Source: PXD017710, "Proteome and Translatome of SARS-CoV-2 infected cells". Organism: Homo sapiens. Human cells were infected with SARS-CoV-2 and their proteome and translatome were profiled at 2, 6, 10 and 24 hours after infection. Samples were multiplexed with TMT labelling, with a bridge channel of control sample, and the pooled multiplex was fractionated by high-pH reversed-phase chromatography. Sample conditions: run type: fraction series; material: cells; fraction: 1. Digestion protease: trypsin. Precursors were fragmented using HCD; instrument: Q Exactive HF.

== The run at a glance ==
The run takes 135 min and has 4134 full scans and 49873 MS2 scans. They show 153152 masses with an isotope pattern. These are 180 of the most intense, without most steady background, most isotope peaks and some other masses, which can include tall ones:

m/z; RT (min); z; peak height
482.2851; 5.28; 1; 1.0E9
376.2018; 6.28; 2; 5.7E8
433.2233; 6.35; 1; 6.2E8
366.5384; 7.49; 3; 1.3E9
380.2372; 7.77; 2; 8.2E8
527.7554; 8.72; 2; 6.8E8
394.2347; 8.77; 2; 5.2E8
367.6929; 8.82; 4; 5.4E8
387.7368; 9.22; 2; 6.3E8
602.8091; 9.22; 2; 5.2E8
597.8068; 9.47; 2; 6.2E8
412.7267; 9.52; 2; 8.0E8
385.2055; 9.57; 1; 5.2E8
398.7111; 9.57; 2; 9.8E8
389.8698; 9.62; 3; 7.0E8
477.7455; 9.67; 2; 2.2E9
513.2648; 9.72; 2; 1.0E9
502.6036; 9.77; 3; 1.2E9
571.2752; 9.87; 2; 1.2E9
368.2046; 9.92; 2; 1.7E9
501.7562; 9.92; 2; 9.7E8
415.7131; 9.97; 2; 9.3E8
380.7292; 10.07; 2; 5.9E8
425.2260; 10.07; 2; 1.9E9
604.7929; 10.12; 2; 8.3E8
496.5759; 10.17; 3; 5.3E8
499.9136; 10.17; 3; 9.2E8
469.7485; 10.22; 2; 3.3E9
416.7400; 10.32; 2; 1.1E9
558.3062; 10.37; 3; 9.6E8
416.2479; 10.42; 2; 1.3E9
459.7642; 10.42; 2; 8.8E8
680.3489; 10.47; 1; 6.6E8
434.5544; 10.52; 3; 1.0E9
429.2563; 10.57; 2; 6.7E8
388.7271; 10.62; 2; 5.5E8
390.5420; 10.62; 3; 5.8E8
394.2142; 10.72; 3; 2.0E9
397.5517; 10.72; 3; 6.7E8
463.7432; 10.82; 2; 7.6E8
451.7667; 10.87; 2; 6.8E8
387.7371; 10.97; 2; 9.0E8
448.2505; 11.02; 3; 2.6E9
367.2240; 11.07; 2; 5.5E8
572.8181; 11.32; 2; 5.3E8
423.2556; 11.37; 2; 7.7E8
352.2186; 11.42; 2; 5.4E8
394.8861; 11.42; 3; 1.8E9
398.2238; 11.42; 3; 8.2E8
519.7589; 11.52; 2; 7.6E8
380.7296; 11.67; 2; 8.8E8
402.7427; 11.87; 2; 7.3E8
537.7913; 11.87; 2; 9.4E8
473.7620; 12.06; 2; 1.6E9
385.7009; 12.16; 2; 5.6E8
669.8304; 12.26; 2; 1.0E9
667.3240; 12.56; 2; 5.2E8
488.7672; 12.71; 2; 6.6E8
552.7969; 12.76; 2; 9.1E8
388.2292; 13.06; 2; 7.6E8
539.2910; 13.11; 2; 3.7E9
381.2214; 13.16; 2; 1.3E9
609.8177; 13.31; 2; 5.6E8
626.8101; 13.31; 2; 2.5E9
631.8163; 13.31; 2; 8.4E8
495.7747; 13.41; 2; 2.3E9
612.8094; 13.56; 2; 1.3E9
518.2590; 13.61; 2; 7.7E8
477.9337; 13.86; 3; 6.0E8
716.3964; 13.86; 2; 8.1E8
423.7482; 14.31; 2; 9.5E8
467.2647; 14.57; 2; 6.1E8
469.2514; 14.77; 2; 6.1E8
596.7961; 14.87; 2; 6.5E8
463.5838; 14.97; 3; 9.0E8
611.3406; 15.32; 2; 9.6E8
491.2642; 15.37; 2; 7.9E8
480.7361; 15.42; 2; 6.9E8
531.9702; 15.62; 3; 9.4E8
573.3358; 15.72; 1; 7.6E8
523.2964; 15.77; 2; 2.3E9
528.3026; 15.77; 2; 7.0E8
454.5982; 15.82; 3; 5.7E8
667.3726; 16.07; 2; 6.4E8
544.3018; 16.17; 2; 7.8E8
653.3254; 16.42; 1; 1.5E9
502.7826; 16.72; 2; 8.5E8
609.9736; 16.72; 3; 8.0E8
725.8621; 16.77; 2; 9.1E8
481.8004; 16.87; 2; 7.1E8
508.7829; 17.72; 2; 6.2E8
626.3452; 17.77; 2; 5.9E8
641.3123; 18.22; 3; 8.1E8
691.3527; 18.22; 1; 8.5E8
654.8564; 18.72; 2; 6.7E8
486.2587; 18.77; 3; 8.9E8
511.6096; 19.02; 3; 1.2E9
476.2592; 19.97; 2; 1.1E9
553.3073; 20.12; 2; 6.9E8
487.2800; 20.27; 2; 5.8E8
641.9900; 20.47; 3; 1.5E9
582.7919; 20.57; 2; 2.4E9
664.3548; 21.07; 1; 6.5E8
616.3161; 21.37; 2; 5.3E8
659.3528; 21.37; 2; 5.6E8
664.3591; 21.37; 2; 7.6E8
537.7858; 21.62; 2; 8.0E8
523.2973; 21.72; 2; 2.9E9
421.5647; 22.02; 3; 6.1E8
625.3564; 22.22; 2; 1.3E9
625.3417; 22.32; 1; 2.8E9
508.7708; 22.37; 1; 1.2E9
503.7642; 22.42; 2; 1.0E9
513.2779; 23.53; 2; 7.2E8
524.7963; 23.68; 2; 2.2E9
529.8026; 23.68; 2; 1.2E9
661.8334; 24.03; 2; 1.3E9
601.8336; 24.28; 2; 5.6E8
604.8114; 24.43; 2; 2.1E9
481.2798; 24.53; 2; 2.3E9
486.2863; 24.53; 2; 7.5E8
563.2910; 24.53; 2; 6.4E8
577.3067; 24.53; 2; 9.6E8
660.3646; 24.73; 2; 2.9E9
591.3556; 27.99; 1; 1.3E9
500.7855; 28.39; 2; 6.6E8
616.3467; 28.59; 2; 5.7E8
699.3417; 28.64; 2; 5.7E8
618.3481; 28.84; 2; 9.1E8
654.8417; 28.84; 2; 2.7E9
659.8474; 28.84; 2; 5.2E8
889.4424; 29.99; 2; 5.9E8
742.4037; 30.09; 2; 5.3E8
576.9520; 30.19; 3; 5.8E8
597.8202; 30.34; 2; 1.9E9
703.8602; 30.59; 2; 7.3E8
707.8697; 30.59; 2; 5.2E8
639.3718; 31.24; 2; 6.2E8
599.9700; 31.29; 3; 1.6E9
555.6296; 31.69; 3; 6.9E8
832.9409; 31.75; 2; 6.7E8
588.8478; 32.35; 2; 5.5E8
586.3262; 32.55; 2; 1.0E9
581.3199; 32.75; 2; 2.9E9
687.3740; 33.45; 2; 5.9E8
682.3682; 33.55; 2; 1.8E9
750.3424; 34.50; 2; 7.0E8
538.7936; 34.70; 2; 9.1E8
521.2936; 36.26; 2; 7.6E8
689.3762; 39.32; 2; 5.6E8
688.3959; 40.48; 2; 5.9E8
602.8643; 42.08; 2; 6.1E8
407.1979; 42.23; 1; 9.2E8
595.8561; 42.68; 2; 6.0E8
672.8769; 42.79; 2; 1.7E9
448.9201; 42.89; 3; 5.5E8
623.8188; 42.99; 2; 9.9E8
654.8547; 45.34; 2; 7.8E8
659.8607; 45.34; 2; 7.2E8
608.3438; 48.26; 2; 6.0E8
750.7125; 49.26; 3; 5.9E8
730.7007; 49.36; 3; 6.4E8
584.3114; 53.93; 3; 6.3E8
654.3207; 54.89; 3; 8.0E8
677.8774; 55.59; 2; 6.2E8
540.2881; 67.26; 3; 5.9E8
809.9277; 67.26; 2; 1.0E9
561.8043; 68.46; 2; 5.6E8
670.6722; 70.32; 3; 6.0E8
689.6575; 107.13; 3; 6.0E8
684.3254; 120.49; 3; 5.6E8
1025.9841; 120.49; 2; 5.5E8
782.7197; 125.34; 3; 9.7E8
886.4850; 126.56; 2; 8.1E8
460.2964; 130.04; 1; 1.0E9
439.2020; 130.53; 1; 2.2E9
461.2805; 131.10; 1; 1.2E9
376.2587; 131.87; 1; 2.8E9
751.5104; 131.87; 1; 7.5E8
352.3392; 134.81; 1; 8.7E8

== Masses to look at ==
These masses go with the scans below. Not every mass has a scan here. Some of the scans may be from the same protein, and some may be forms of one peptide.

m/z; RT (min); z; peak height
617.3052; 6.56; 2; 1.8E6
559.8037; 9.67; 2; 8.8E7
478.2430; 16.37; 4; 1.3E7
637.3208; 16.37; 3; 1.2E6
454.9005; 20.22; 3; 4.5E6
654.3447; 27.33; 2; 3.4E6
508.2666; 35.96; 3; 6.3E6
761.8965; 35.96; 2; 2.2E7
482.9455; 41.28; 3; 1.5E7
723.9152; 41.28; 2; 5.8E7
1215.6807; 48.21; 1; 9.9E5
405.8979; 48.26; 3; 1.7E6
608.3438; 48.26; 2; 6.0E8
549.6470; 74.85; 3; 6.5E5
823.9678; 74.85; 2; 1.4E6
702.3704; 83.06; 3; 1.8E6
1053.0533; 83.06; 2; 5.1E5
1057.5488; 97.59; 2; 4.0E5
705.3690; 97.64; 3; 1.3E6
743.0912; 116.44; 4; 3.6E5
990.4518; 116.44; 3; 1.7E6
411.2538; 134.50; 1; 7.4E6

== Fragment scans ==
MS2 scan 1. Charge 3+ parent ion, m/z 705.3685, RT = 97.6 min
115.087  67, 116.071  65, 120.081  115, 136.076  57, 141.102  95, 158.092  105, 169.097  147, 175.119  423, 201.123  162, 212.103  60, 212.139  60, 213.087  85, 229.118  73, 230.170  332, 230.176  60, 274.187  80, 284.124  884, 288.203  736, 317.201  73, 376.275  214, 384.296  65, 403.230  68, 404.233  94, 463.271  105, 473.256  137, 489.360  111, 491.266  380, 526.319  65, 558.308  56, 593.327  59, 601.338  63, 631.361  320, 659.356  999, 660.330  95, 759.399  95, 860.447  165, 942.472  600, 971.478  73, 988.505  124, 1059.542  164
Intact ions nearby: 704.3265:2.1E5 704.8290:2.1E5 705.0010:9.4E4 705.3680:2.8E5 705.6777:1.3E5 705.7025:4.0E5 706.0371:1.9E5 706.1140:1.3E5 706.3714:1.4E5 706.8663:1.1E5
What it could be: {"[TMT6plex]-SSSPAPADIAQTVQEDLR": "99%"}
Explained peaks: 175.119 -> y1, 288.203 -> y2, 403.230 -> y3, 660.330 -> y5, 759.399 -> y6, 860.447 -> y7, 988.505 -> y8, 1059.542 -> y9, 317.201 -> b1, 404.233 -> b2, 491.266 -> b3, 659.356 -> b5, 942.472 -> b8, 158.092 -> y1-NH3, 971.478 -> y8-NH3, 473.256 -> b3-H2O, 463.271 -> a3, 631.361 -> a5, 141.102 -> int. PA-CO, 169.097 -> int. PA, 201.123 -> int. TV, 229.118 -> int. DI, 284.124 -> int. PAD, 230.170 -> whole tag

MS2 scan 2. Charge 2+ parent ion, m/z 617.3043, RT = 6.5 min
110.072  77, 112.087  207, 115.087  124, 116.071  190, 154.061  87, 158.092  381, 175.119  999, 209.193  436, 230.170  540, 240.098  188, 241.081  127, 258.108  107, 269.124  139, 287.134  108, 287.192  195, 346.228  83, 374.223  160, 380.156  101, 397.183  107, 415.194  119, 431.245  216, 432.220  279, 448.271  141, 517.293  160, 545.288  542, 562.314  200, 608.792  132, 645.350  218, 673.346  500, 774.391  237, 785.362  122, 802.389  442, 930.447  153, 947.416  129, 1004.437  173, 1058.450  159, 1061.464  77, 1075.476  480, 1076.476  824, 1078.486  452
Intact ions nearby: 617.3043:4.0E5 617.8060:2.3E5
What it could be: {"[TMT6plex]-GSGNQEQER": "99%"}
Explained peaks: 175.119 -> y1, 432.220 -> y3, 947.416 -> y8, 287.192 -> b1, 374.223 -> b2, 431.245 -> b3, 545.288 -> b4, 673.346 -> b5, 802.389 -> b6, 930.447 -> b7, 158.092 -> y1-NH3, 287.134 -> y2-NH3, 415.194 -> y3-NH3, 785.362 -> b6-NH3, 346.228 -> a2, 517.293 -> a4, 645.350 -> a5, 774.391 -> a6, 608.792 -> prec-NH3++, 240.098 -> int. QE-H2O, 258.108 -> int. QE, 112.087 -> imm(R-NH3), 230.170 -> whole tag

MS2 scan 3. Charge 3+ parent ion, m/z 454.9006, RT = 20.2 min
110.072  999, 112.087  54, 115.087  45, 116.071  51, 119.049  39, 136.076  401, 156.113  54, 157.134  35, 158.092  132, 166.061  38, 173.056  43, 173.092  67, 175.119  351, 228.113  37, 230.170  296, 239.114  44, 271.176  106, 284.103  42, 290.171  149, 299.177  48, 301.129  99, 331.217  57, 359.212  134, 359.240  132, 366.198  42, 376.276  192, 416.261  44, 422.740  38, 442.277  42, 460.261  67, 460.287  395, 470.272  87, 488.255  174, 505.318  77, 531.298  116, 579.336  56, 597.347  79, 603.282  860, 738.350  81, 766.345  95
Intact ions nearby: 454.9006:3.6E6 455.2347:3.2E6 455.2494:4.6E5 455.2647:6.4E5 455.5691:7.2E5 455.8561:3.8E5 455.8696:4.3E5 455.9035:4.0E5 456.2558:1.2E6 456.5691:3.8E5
What it could be: {"[TMT6plex]-EEDYHTALR": "99%"}
Explained peaks: 175.119 -> y1, 359.240 -> y3, 460.287 -> y4, 597.347 -> y5, 299.177 -> y5++, 359.212 -> b1, 488.255 -> b2, 603.282 -> b3, 766.345 -> b4, 158.092 -> y1-NH3, 271.176 -> y2-NH3, 442.277 -> y4-H2O, 579.336 -> y5-H2O, 290.171 -> y5-H2O++, 331.217 -> a1, 460.261 -> a2, 738.350 -> a4, 173.092 -> int. TA, 239.114 -> int. HT, 301.129 -> int. YH, 110.072 -> imm(H), 112.087 -> imm(R-NH3), 136.076 -> imm(Y), 230.170 -> whole tag

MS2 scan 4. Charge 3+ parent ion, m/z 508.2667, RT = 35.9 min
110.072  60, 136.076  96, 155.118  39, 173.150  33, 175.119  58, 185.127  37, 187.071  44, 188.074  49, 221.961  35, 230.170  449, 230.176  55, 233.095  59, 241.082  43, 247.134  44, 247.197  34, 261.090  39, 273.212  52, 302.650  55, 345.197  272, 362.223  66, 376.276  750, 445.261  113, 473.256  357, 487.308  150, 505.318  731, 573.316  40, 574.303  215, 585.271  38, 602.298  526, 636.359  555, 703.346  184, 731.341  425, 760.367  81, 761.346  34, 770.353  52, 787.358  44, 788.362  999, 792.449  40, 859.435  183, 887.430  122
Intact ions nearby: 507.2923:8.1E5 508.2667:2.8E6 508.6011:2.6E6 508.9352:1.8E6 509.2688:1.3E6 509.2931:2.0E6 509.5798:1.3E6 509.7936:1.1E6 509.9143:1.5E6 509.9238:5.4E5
What it could be: {"[TMT6plex]-DQEEGVMEK[TMT6plex]": "99%"}
Explained peaks: 376.276 -> y1, 505.318 -> y2, 636.359 -> y3, 792.449 -> y5, 345.197 -> b1, 473.256 -> b2, 602.298 -> b3, 731.341 -> b4, 788.362 -> b5, 887.430 -> b6, 487.308 -> y2-H2O, 585.271 -> b3-NH3, 770.353 -> b5-H2O, 445.261 -> a2, 574.303 -> a3, 703.346 -> a4, 760.367 -> a5, 859.435 -> a6, 187.071 -> int. EG, 233.095 -> int. ME-CO, 261.090 -> int. ME, 230.170 -> whole tag

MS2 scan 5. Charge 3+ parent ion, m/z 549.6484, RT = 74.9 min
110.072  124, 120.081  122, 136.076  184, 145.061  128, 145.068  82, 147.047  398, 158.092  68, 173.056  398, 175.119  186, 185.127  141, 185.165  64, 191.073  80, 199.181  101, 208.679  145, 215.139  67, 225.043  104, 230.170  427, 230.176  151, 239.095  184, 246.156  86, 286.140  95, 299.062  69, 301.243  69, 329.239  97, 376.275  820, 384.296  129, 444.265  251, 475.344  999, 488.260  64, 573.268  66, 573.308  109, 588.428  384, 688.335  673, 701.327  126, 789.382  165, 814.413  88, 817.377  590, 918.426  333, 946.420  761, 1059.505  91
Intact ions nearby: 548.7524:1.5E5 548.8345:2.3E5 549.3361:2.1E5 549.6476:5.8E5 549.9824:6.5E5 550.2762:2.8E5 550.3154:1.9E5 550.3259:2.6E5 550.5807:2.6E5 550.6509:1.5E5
What it could be: {"[TMT6plex]-VDEDEEIIVK[TMT6plex]": "99%"}
Explained peaks: 376.275 -> y1, 475.344 -> y2, 588.428 -> y3, 329.239 -> b1, 444.265 -> b2, 573.308 -> b3, 688.335 -> b4, 817.377 -> b5, 946.420 -> b6, 1059.505 -> b7, 301.243 -> a1, 789.382 -> a5, 918.426 -> a6, 230.170 -> whole tag

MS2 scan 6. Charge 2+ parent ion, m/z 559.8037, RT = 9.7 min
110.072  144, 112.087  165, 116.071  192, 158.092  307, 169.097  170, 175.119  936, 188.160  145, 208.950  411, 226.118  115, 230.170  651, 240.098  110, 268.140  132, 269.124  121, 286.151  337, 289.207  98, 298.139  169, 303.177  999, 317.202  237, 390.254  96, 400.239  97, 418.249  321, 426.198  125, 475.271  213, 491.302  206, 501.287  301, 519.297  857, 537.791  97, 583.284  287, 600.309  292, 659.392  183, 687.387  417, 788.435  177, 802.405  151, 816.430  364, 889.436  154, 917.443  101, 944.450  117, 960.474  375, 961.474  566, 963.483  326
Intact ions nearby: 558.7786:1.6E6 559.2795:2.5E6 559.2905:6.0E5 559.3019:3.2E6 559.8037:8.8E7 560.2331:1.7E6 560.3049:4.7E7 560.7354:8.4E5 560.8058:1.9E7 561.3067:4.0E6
What it could be: {"[TMT6plex]-STTPAEQR": "99%"}
Explained peaks: 175.119 -> y1, 303.177 -> y2, 600.309 -> y5, 802.405 -> y7, 317.202 -> b1, 418.249 -> b2, 519.297 -> b3, 687.387 -> b5, 816.430 -> b6, 158.092 -> y1-NH3, 286.151 -> y2-NH3, 583.284 -> y5-NH3, 400.239 -> b2-H2O, 501.287 -> b3-H2O, 289.207 -> a1, 390.254 -> a2, 491.302 -> a3, 659.392 -> a5, 788.435 -> a6, 169.097 -> int. PA, 298.139 -> int. PAE, 426.198 -> int. PAEQ, 112.087 -> imm(R-NH3), 230.170 -> whole tag

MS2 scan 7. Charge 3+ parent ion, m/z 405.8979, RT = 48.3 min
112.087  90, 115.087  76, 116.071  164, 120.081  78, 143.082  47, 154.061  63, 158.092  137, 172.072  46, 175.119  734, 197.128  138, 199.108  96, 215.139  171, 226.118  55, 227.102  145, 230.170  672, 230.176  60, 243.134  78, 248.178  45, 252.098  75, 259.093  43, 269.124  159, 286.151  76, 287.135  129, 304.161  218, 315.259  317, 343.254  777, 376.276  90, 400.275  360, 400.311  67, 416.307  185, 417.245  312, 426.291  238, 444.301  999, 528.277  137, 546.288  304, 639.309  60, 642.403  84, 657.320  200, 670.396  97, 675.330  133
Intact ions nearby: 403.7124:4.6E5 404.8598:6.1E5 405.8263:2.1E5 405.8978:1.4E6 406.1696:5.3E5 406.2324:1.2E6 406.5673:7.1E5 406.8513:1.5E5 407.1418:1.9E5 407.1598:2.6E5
What it could be: {"[TMT6plex]-LTPEEIER": "95%", "[TMT6plex]-LTPEELER": "5%"}
The I/L forms fit the peaks equally well.
Explained peaks (first sequence): 175.119 -> y1, 304.161 -> y2, 417.245 -> y3, 546.288 -> y4, 675.330 -> y5, 343.254 -> b1, 444.301 -> b2, 670.396 -> b4, 158.092 -> y1-NH3, 286.151 -> y2-H2O, 287.135 -> y2-NH3, 528.277 -> y4-H2O, 657.320 -> y5-H2O, 426.291 -> b2-H2O, 315.259 -> a1, 416.307 -> a2, 642.403 -> a4, 199.108 -> int. TP, 215.139 -> int. EI-CO, 227.102 -> int. PE, 243.134 -> int. EI, 259.093 -> int. EE, 112.087 -> imm(R-NH3), 230.170 -> whole tag

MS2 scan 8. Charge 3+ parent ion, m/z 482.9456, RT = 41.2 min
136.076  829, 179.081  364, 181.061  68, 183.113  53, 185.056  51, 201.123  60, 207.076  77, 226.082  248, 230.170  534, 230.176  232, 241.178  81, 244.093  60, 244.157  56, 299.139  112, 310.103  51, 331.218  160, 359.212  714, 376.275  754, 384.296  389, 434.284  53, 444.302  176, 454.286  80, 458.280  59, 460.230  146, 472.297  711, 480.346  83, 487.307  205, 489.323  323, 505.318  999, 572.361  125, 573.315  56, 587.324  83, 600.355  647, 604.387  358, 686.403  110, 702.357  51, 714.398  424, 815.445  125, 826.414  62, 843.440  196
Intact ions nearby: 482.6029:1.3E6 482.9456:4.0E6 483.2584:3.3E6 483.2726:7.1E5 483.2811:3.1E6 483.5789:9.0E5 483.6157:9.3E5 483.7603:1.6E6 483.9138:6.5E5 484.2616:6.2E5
What it could be: {"[TMT6plex]-ELQNEVEK[TMT6plex]": "99%"}
Explained peaks: 376.275 -> y1, 505.318 -> y2, 604.387 -> y3, 359.212 -> b1, 472.297 -> b2, 600.355 -> b3, 714.398 -> b4, 843.440 -> b5, 487.307 -> y2-H2O, 244.157 -> y2-H2O++, 454.286 -> b2-H2O, 826.414 -> b5-NH3, 331.218 -> a1, 444.302 -> a2, 572.361 -> a3, 686.403 -> a4, 815.445 -> a5, 226.082 -> int. NE-H2O, 244.093 -> int. NE, 230.170 -> whole tag

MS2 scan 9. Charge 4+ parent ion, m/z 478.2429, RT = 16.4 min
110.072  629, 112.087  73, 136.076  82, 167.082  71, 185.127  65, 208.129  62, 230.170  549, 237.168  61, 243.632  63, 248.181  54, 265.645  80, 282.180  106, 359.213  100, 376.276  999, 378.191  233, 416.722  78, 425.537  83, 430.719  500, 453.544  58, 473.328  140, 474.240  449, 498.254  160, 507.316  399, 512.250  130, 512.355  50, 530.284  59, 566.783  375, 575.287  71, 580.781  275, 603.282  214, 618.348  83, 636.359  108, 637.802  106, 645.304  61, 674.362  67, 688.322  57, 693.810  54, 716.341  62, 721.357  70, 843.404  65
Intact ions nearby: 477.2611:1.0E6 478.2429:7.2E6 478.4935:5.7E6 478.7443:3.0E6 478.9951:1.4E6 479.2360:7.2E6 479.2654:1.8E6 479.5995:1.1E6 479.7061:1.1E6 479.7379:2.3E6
What it could be: {"[TMT6plex]-EDETRYHNEMK[TMT6plex]": "99%"}
Explained peaks: 376.276 -> y1, 507.316 -> y2, 636.359 -> y3, 359.213 -> b1, 474.240 -> b2, 603.282 -> b3, 430.719 -> b5++, 512.250 -> b6++, 580.781 -> b7++, 637.802 -> b8++, 425.537 -> b8+++, 618.348 -> y3-H2O, 843.404 -> b5-NH3, 693.810 -> b9-NH3++, 575.287 -> a3, 110.072 -> imm(H), 112.087 -> imm(R-NH3), 136.076 -> imm(Y), 230.170 -> whole tag

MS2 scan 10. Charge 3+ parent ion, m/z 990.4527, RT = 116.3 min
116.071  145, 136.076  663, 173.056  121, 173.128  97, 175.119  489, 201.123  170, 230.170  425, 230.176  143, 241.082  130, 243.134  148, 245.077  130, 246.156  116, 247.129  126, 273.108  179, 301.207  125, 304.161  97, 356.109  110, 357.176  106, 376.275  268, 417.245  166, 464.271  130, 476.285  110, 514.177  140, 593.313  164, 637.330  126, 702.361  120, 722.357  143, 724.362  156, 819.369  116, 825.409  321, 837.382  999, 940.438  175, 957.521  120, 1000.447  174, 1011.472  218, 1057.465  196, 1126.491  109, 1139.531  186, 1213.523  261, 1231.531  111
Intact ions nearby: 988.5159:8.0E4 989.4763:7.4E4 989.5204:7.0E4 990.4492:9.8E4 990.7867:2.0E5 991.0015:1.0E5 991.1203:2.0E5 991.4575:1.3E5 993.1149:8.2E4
What it could be: {"[TMT6plex]-AYEEDYGSSLEEDIQADTSGYLER": "99%"}
Explained peaks: 175.119 -> y1, 304.161 -> y2, 417.245 -> y3, 637.330 -> y5, 724.362 -> y6, 825.409 -> y7, 940.438 -> y8, 1011.472 -> y9, 1139.531 -> y10, 301.207 -> b1, 464.271 -> b2, 593.313 -> b3, 722.357 -> b4, 837.382 -> b5, 1000.447 -> b6, 1057.465 -> b7, 1231.531 -> b9, 819.369 -> b5-H2O, 1126.491 -> b8-H2O, 1213.523 -> b9-H2O, 173.128 -> int. SL-CO, 201.123 -> int. SL, 243.134 -> int. LE, 245.077 -> int. ED, 357.176 -> int. DIQ, 136.076 -> imm(Y), 230.170 -> whole tag

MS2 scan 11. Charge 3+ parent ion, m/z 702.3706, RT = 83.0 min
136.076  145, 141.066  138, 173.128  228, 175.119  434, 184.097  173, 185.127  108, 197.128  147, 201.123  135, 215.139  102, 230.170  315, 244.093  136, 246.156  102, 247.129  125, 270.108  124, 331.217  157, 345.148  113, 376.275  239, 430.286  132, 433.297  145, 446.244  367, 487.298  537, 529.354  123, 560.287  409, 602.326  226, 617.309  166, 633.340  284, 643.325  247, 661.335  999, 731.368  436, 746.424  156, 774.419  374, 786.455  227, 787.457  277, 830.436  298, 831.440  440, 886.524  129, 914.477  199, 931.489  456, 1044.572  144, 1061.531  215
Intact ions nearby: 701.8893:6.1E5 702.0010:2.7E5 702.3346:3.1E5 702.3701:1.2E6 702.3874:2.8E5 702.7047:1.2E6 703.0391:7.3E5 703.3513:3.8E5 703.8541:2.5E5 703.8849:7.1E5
What it could be: {"[TMT6plex]-TDNTLGTEITVEDQLAR": "99%"}
Explained peaks: 175.119 -> y1, 246.156 -> y2, 487.298 -> y4, 602.326 -> y5, 731.368 -> y6, 830.436 -> y7, 931.489 -> y8, 1044.572 -> y9, 331.217 -> b1, 446.244 -> b2, 560.287 -> b3, 661.335 -> b4, 774.419 -> b5, 831.440 -> b6, 1061.531 -> b8, 643.325 -> b4-H2O, 914.477 -> b7-H2O, 633.340 -> a4, 746.424 -> a5, 173.128 -> int. TV-CO, 185.127 -> int. LA, 197.128 -> int. TL-H2O, 201.123 -> int. TV, 215.139 -> int. TL, 244.093 -> int. DQ, 230.170 -> whole tag

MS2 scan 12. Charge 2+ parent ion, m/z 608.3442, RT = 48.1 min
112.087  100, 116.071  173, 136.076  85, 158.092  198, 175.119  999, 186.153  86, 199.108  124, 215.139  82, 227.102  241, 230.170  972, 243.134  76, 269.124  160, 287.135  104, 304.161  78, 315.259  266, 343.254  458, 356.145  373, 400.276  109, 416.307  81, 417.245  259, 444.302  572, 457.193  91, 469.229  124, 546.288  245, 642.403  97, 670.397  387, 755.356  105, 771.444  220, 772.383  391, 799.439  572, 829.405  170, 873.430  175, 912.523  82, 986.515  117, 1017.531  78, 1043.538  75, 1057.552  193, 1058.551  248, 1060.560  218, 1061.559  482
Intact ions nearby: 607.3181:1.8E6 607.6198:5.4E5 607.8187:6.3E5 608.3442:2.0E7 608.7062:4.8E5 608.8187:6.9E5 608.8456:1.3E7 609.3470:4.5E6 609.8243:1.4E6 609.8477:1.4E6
Same neutral mass as scan 7, at another charge and at about the same time. The peaks in common include that scan's b1, b2, b4, y1, y2, y3 and y4.
What it could be: {"[TMT6plex]-LTPEEIER": "95%", "[TMT6plex]-LTPEELER": "5%"}
The I/L forms fit the peaks equally well.
Explained peaks (first sequence): 175.119 -> y1, 304.161 -> y2, 417.245 -> y3, 546.288 -> y4, 772.383 -> y6, 873.430 -> y7, 343.254 -> b1, 444.302 -> b2, 670.397 -> b4, 799.439 -> b5, 912.523 -> b6, 158.092 -> y1-NH3, 287.135 -> y2-NH3, 755.356 -> y6-NH3, 315.259 -> a1, 416.307 -> a2, 642.403 -> a4, 771.444 -> a5, 199.108 -> int. TP, 215.139 -> int. EI-CO, 227.102 -> int. PE, 243.134 -> int. EI, 356.145 -> int. PEE, 457.193 -> int. TPEE, 469.229 -> int. PEEI, 112.087 -> imm(R-NH3), 230.170 -> whole tag

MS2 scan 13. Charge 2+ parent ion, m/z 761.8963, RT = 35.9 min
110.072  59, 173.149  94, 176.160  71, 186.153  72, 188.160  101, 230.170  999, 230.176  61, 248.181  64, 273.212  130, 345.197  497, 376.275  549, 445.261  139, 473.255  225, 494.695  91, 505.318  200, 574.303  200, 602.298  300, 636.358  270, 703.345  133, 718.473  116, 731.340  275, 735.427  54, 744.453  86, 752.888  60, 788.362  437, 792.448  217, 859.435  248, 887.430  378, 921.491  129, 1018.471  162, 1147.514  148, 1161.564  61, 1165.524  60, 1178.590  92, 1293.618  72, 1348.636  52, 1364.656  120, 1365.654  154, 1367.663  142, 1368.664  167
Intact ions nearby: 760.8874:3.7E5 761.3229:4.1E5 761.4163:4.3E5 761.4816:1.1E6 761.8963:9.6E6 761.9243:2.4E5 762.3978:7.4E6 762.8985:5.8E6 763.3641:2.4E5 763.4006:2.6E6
The same neutral mass as scan 4, in a different charge state and at about the same time. Recurring here: scan 4's b3, b4, b5, b6, y1, y2, y3 and y5.
What it could be: {"[TMT6plex]-DQEEGVMEK[TMT6plex]": "99%"}
Explained peaks: 376.275 -> y1, 505.318 -> y2, 636.358 -> y3, 735.427 -> y4, 792.448 -> y5, 921.491 -> y6, 1178.590 -> y8, 345.197 -> b1, 473.255 -> b2, 602.298 -> b3, 731.340 -> b4, 788.362 -> b5, 887.430 -> b6, 1018.471 -> b7, 1147.514 -> b8, 1161.564 -> y8-NH3, 445.261 -> a2, 574.303 -> a3, 703.345 -> a4, 859.435 -> a6, 752.888 -> prec-H2O++, 230.170 -> whole tag

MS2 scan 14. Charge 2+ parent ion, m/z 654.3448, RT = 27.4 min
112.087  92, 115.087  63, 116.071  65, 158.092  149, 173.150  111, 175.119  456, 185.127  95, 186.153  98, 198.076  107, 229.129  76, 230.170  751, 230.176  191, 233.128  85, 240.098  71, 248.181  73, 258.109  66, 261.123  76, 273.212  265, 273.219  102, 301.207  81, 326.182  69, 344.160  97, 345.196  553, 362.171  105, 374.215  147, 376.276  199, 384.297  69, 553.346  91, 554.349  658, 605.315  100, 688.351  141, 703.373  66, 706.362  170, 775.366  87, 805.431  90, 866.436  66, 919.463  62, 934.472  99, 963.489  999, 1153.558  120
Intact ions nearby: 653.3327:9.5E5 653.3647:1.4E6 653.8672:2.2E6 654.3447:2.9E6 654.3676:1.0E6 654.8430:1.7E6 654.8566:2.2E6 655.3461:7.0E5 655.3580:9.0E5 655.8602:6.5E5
What it could be: {"[TMT6plex]-DPYTVEQAR": "99%"}
Explained peaks: 175.119 -> y1, 374.215 -> y3, 703.373 -> y6, 866.436 -> y7, 963.489 -> y8, 345.196 -> b1, 605.315 -> b3, 706.362 -> b4, 805.431 -> b5, 934.472 -> b6, 158.092 -> y1-NH3, 229.129 -> y2-NH3, 688.351 -> b4-H2O, 233.128 -> int. PY-CO, 240.098 -> int. EQ-H2O, 258.109 -> int. EQ, 261.123 -> int. PY, 344.160 -> int. PYT-H2O, 362.171 -> int. PYT, 112.087 -> imm(R-NH3), 230.170 -> whole tag

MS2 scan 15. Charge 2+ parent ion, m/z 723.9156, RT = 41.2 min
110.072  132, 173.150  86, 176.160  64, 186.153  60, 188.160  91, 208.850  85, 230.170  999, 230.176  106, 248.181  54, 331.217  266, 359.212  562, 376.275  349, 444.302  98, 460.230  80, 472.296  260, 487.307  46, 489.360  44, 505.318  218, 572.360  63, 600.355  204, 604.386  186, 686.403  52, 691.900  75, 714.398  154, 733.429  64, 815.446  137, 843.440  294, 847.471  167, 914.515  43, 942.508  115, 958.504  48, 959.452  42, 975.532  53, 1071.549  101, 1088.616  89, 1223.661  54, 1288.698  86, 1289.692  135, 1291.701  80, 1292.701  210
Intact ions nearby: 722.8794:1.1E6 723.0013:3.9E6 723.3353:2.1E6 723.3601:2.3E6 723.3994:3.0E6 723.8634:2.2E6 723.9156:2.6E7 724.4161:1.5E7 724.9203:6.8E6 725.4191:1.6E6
Same neutral mass as scan 8, at another charge and at about the same time. Recurring here: scan 8's b1, b2, b3, b4, b5, y1, y2 and y3.
What it could be: {"[TMT6plex]-ELQNEVEK[TMT6plex]": "99%"}
Explained peaks: 376.275 -> y1, 505.318 -> y2, 604.386 -> y3, 733.429 -> y4, 847.471 -> y5, 975.532 -> y6, 1088.616 -> y7, 359.212 -> b1, 472.296 -> b2, 600.355 -> b3, 714.398 -> b4, 843.440 -> b5, 942.508 -> b6, 1071.549 -> b7, 487.307 -> y2-H2O, 958.504 -> y6-NH3, 331.217 -> a1, 444.302 -> a2, 572.360 -> a3, 686.403 -> a4, 815.446 -> a5, 914.515 -> a6, 230.170 -> whole tag

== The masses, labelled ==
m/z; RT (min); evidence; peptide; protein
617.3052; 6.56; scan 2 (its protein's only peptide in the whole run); [TMT6plex]-GSGNQEQER; AIG1 (rests on one peptide)
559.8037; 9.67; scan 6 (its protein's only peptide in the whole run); [TMT6plex]-STTPAEQR; CD46 (or a close relative) (rests on one peptide)
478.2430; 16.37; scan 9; [TMT6plex]-EDETRYHNEMK[TMT6plex]; TFAM
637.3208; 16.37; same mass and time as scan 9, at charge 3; [TMT6plex]-EDETRYHNEMK[TMT6plex]; TFAM
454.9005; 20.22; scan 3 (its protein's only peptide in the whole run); [TMT6plex]-EEDYHTALR; FYCO1 (rests on one peptide)
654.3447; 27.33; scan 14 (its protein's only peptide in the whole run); [TMT6plex]-DPYTVEQAR; PXDN (rests on one peptide)
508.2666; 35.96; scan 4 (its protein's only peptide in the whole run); [TMT6plex]-DQEEGVMEK[TMT6plex]; SLC39A14 (rests on one peptide)
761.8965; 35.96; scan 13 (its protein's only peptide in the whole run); [TMT6plex]-DQEEGVMEK[TMT6plex]; SLC39A14 (rests on one peptide)
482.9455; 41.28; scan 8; [TMT6plex]-ELQNEVEK[TMT6plex]; PABPN1 (or a close relative)
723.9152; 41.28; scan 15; [TMT6plex]-ELQNEVEK[TMT6plex]; PABPN1 (or a close relative)
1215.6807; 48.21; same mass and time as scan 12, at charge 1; [TMT6plex]-LTPEEIER; HSPA5 (or a close relative)
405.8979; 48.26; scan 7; [TMT6plex]-LTPEEIER; HSPA5 (or a close relative)
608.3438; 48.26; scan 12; [TMT6plex]-LTPEEIER; HSPA5 (or a close relative)
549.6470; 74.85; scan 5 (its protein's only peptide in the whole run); [TMT6plex]-VDEDEEIIVK[TMT6plex]; CCZ1 (rests on one peptide)
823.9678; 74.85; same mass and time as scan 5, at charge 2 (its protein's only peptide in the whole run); [TMT6plex]-VDEDEEIIVK[TMT6plex]; CCZ1 (rests on one peptide)
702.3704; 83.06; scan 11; [TMT6plex]-TDNTLGTEITVEDQLAR; VDAC1
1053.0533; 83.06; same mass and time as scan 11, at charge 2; [TMT6plex]-TDNTLGTEITVEDQLAR; VDAC1
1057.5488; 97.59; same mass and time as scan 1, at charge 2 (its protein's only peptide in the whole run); [TMT6plex]-SSSPAPADIAQTVQEDLR; G3BP1 (rests on one peptide)
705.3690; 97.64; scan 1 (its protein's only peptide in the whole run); [TMT6plex]-SSSPAPADIAQTVQEDLR; G3BP1 (rests on one peptide)
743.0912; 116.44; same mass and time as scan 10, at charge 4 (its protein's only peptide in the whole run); [TMT6plex]-AYEEDYGSSLEEDIQADTSGYLER; ANXA8 (or a close relative) (rests on one peptide)
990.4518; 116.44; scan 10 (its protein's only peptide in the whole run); [TMT6plex]-AYEEDYGSSLEEDIQADTSGYLER; ANXA8 (or a close relative) (rests on one peptide)
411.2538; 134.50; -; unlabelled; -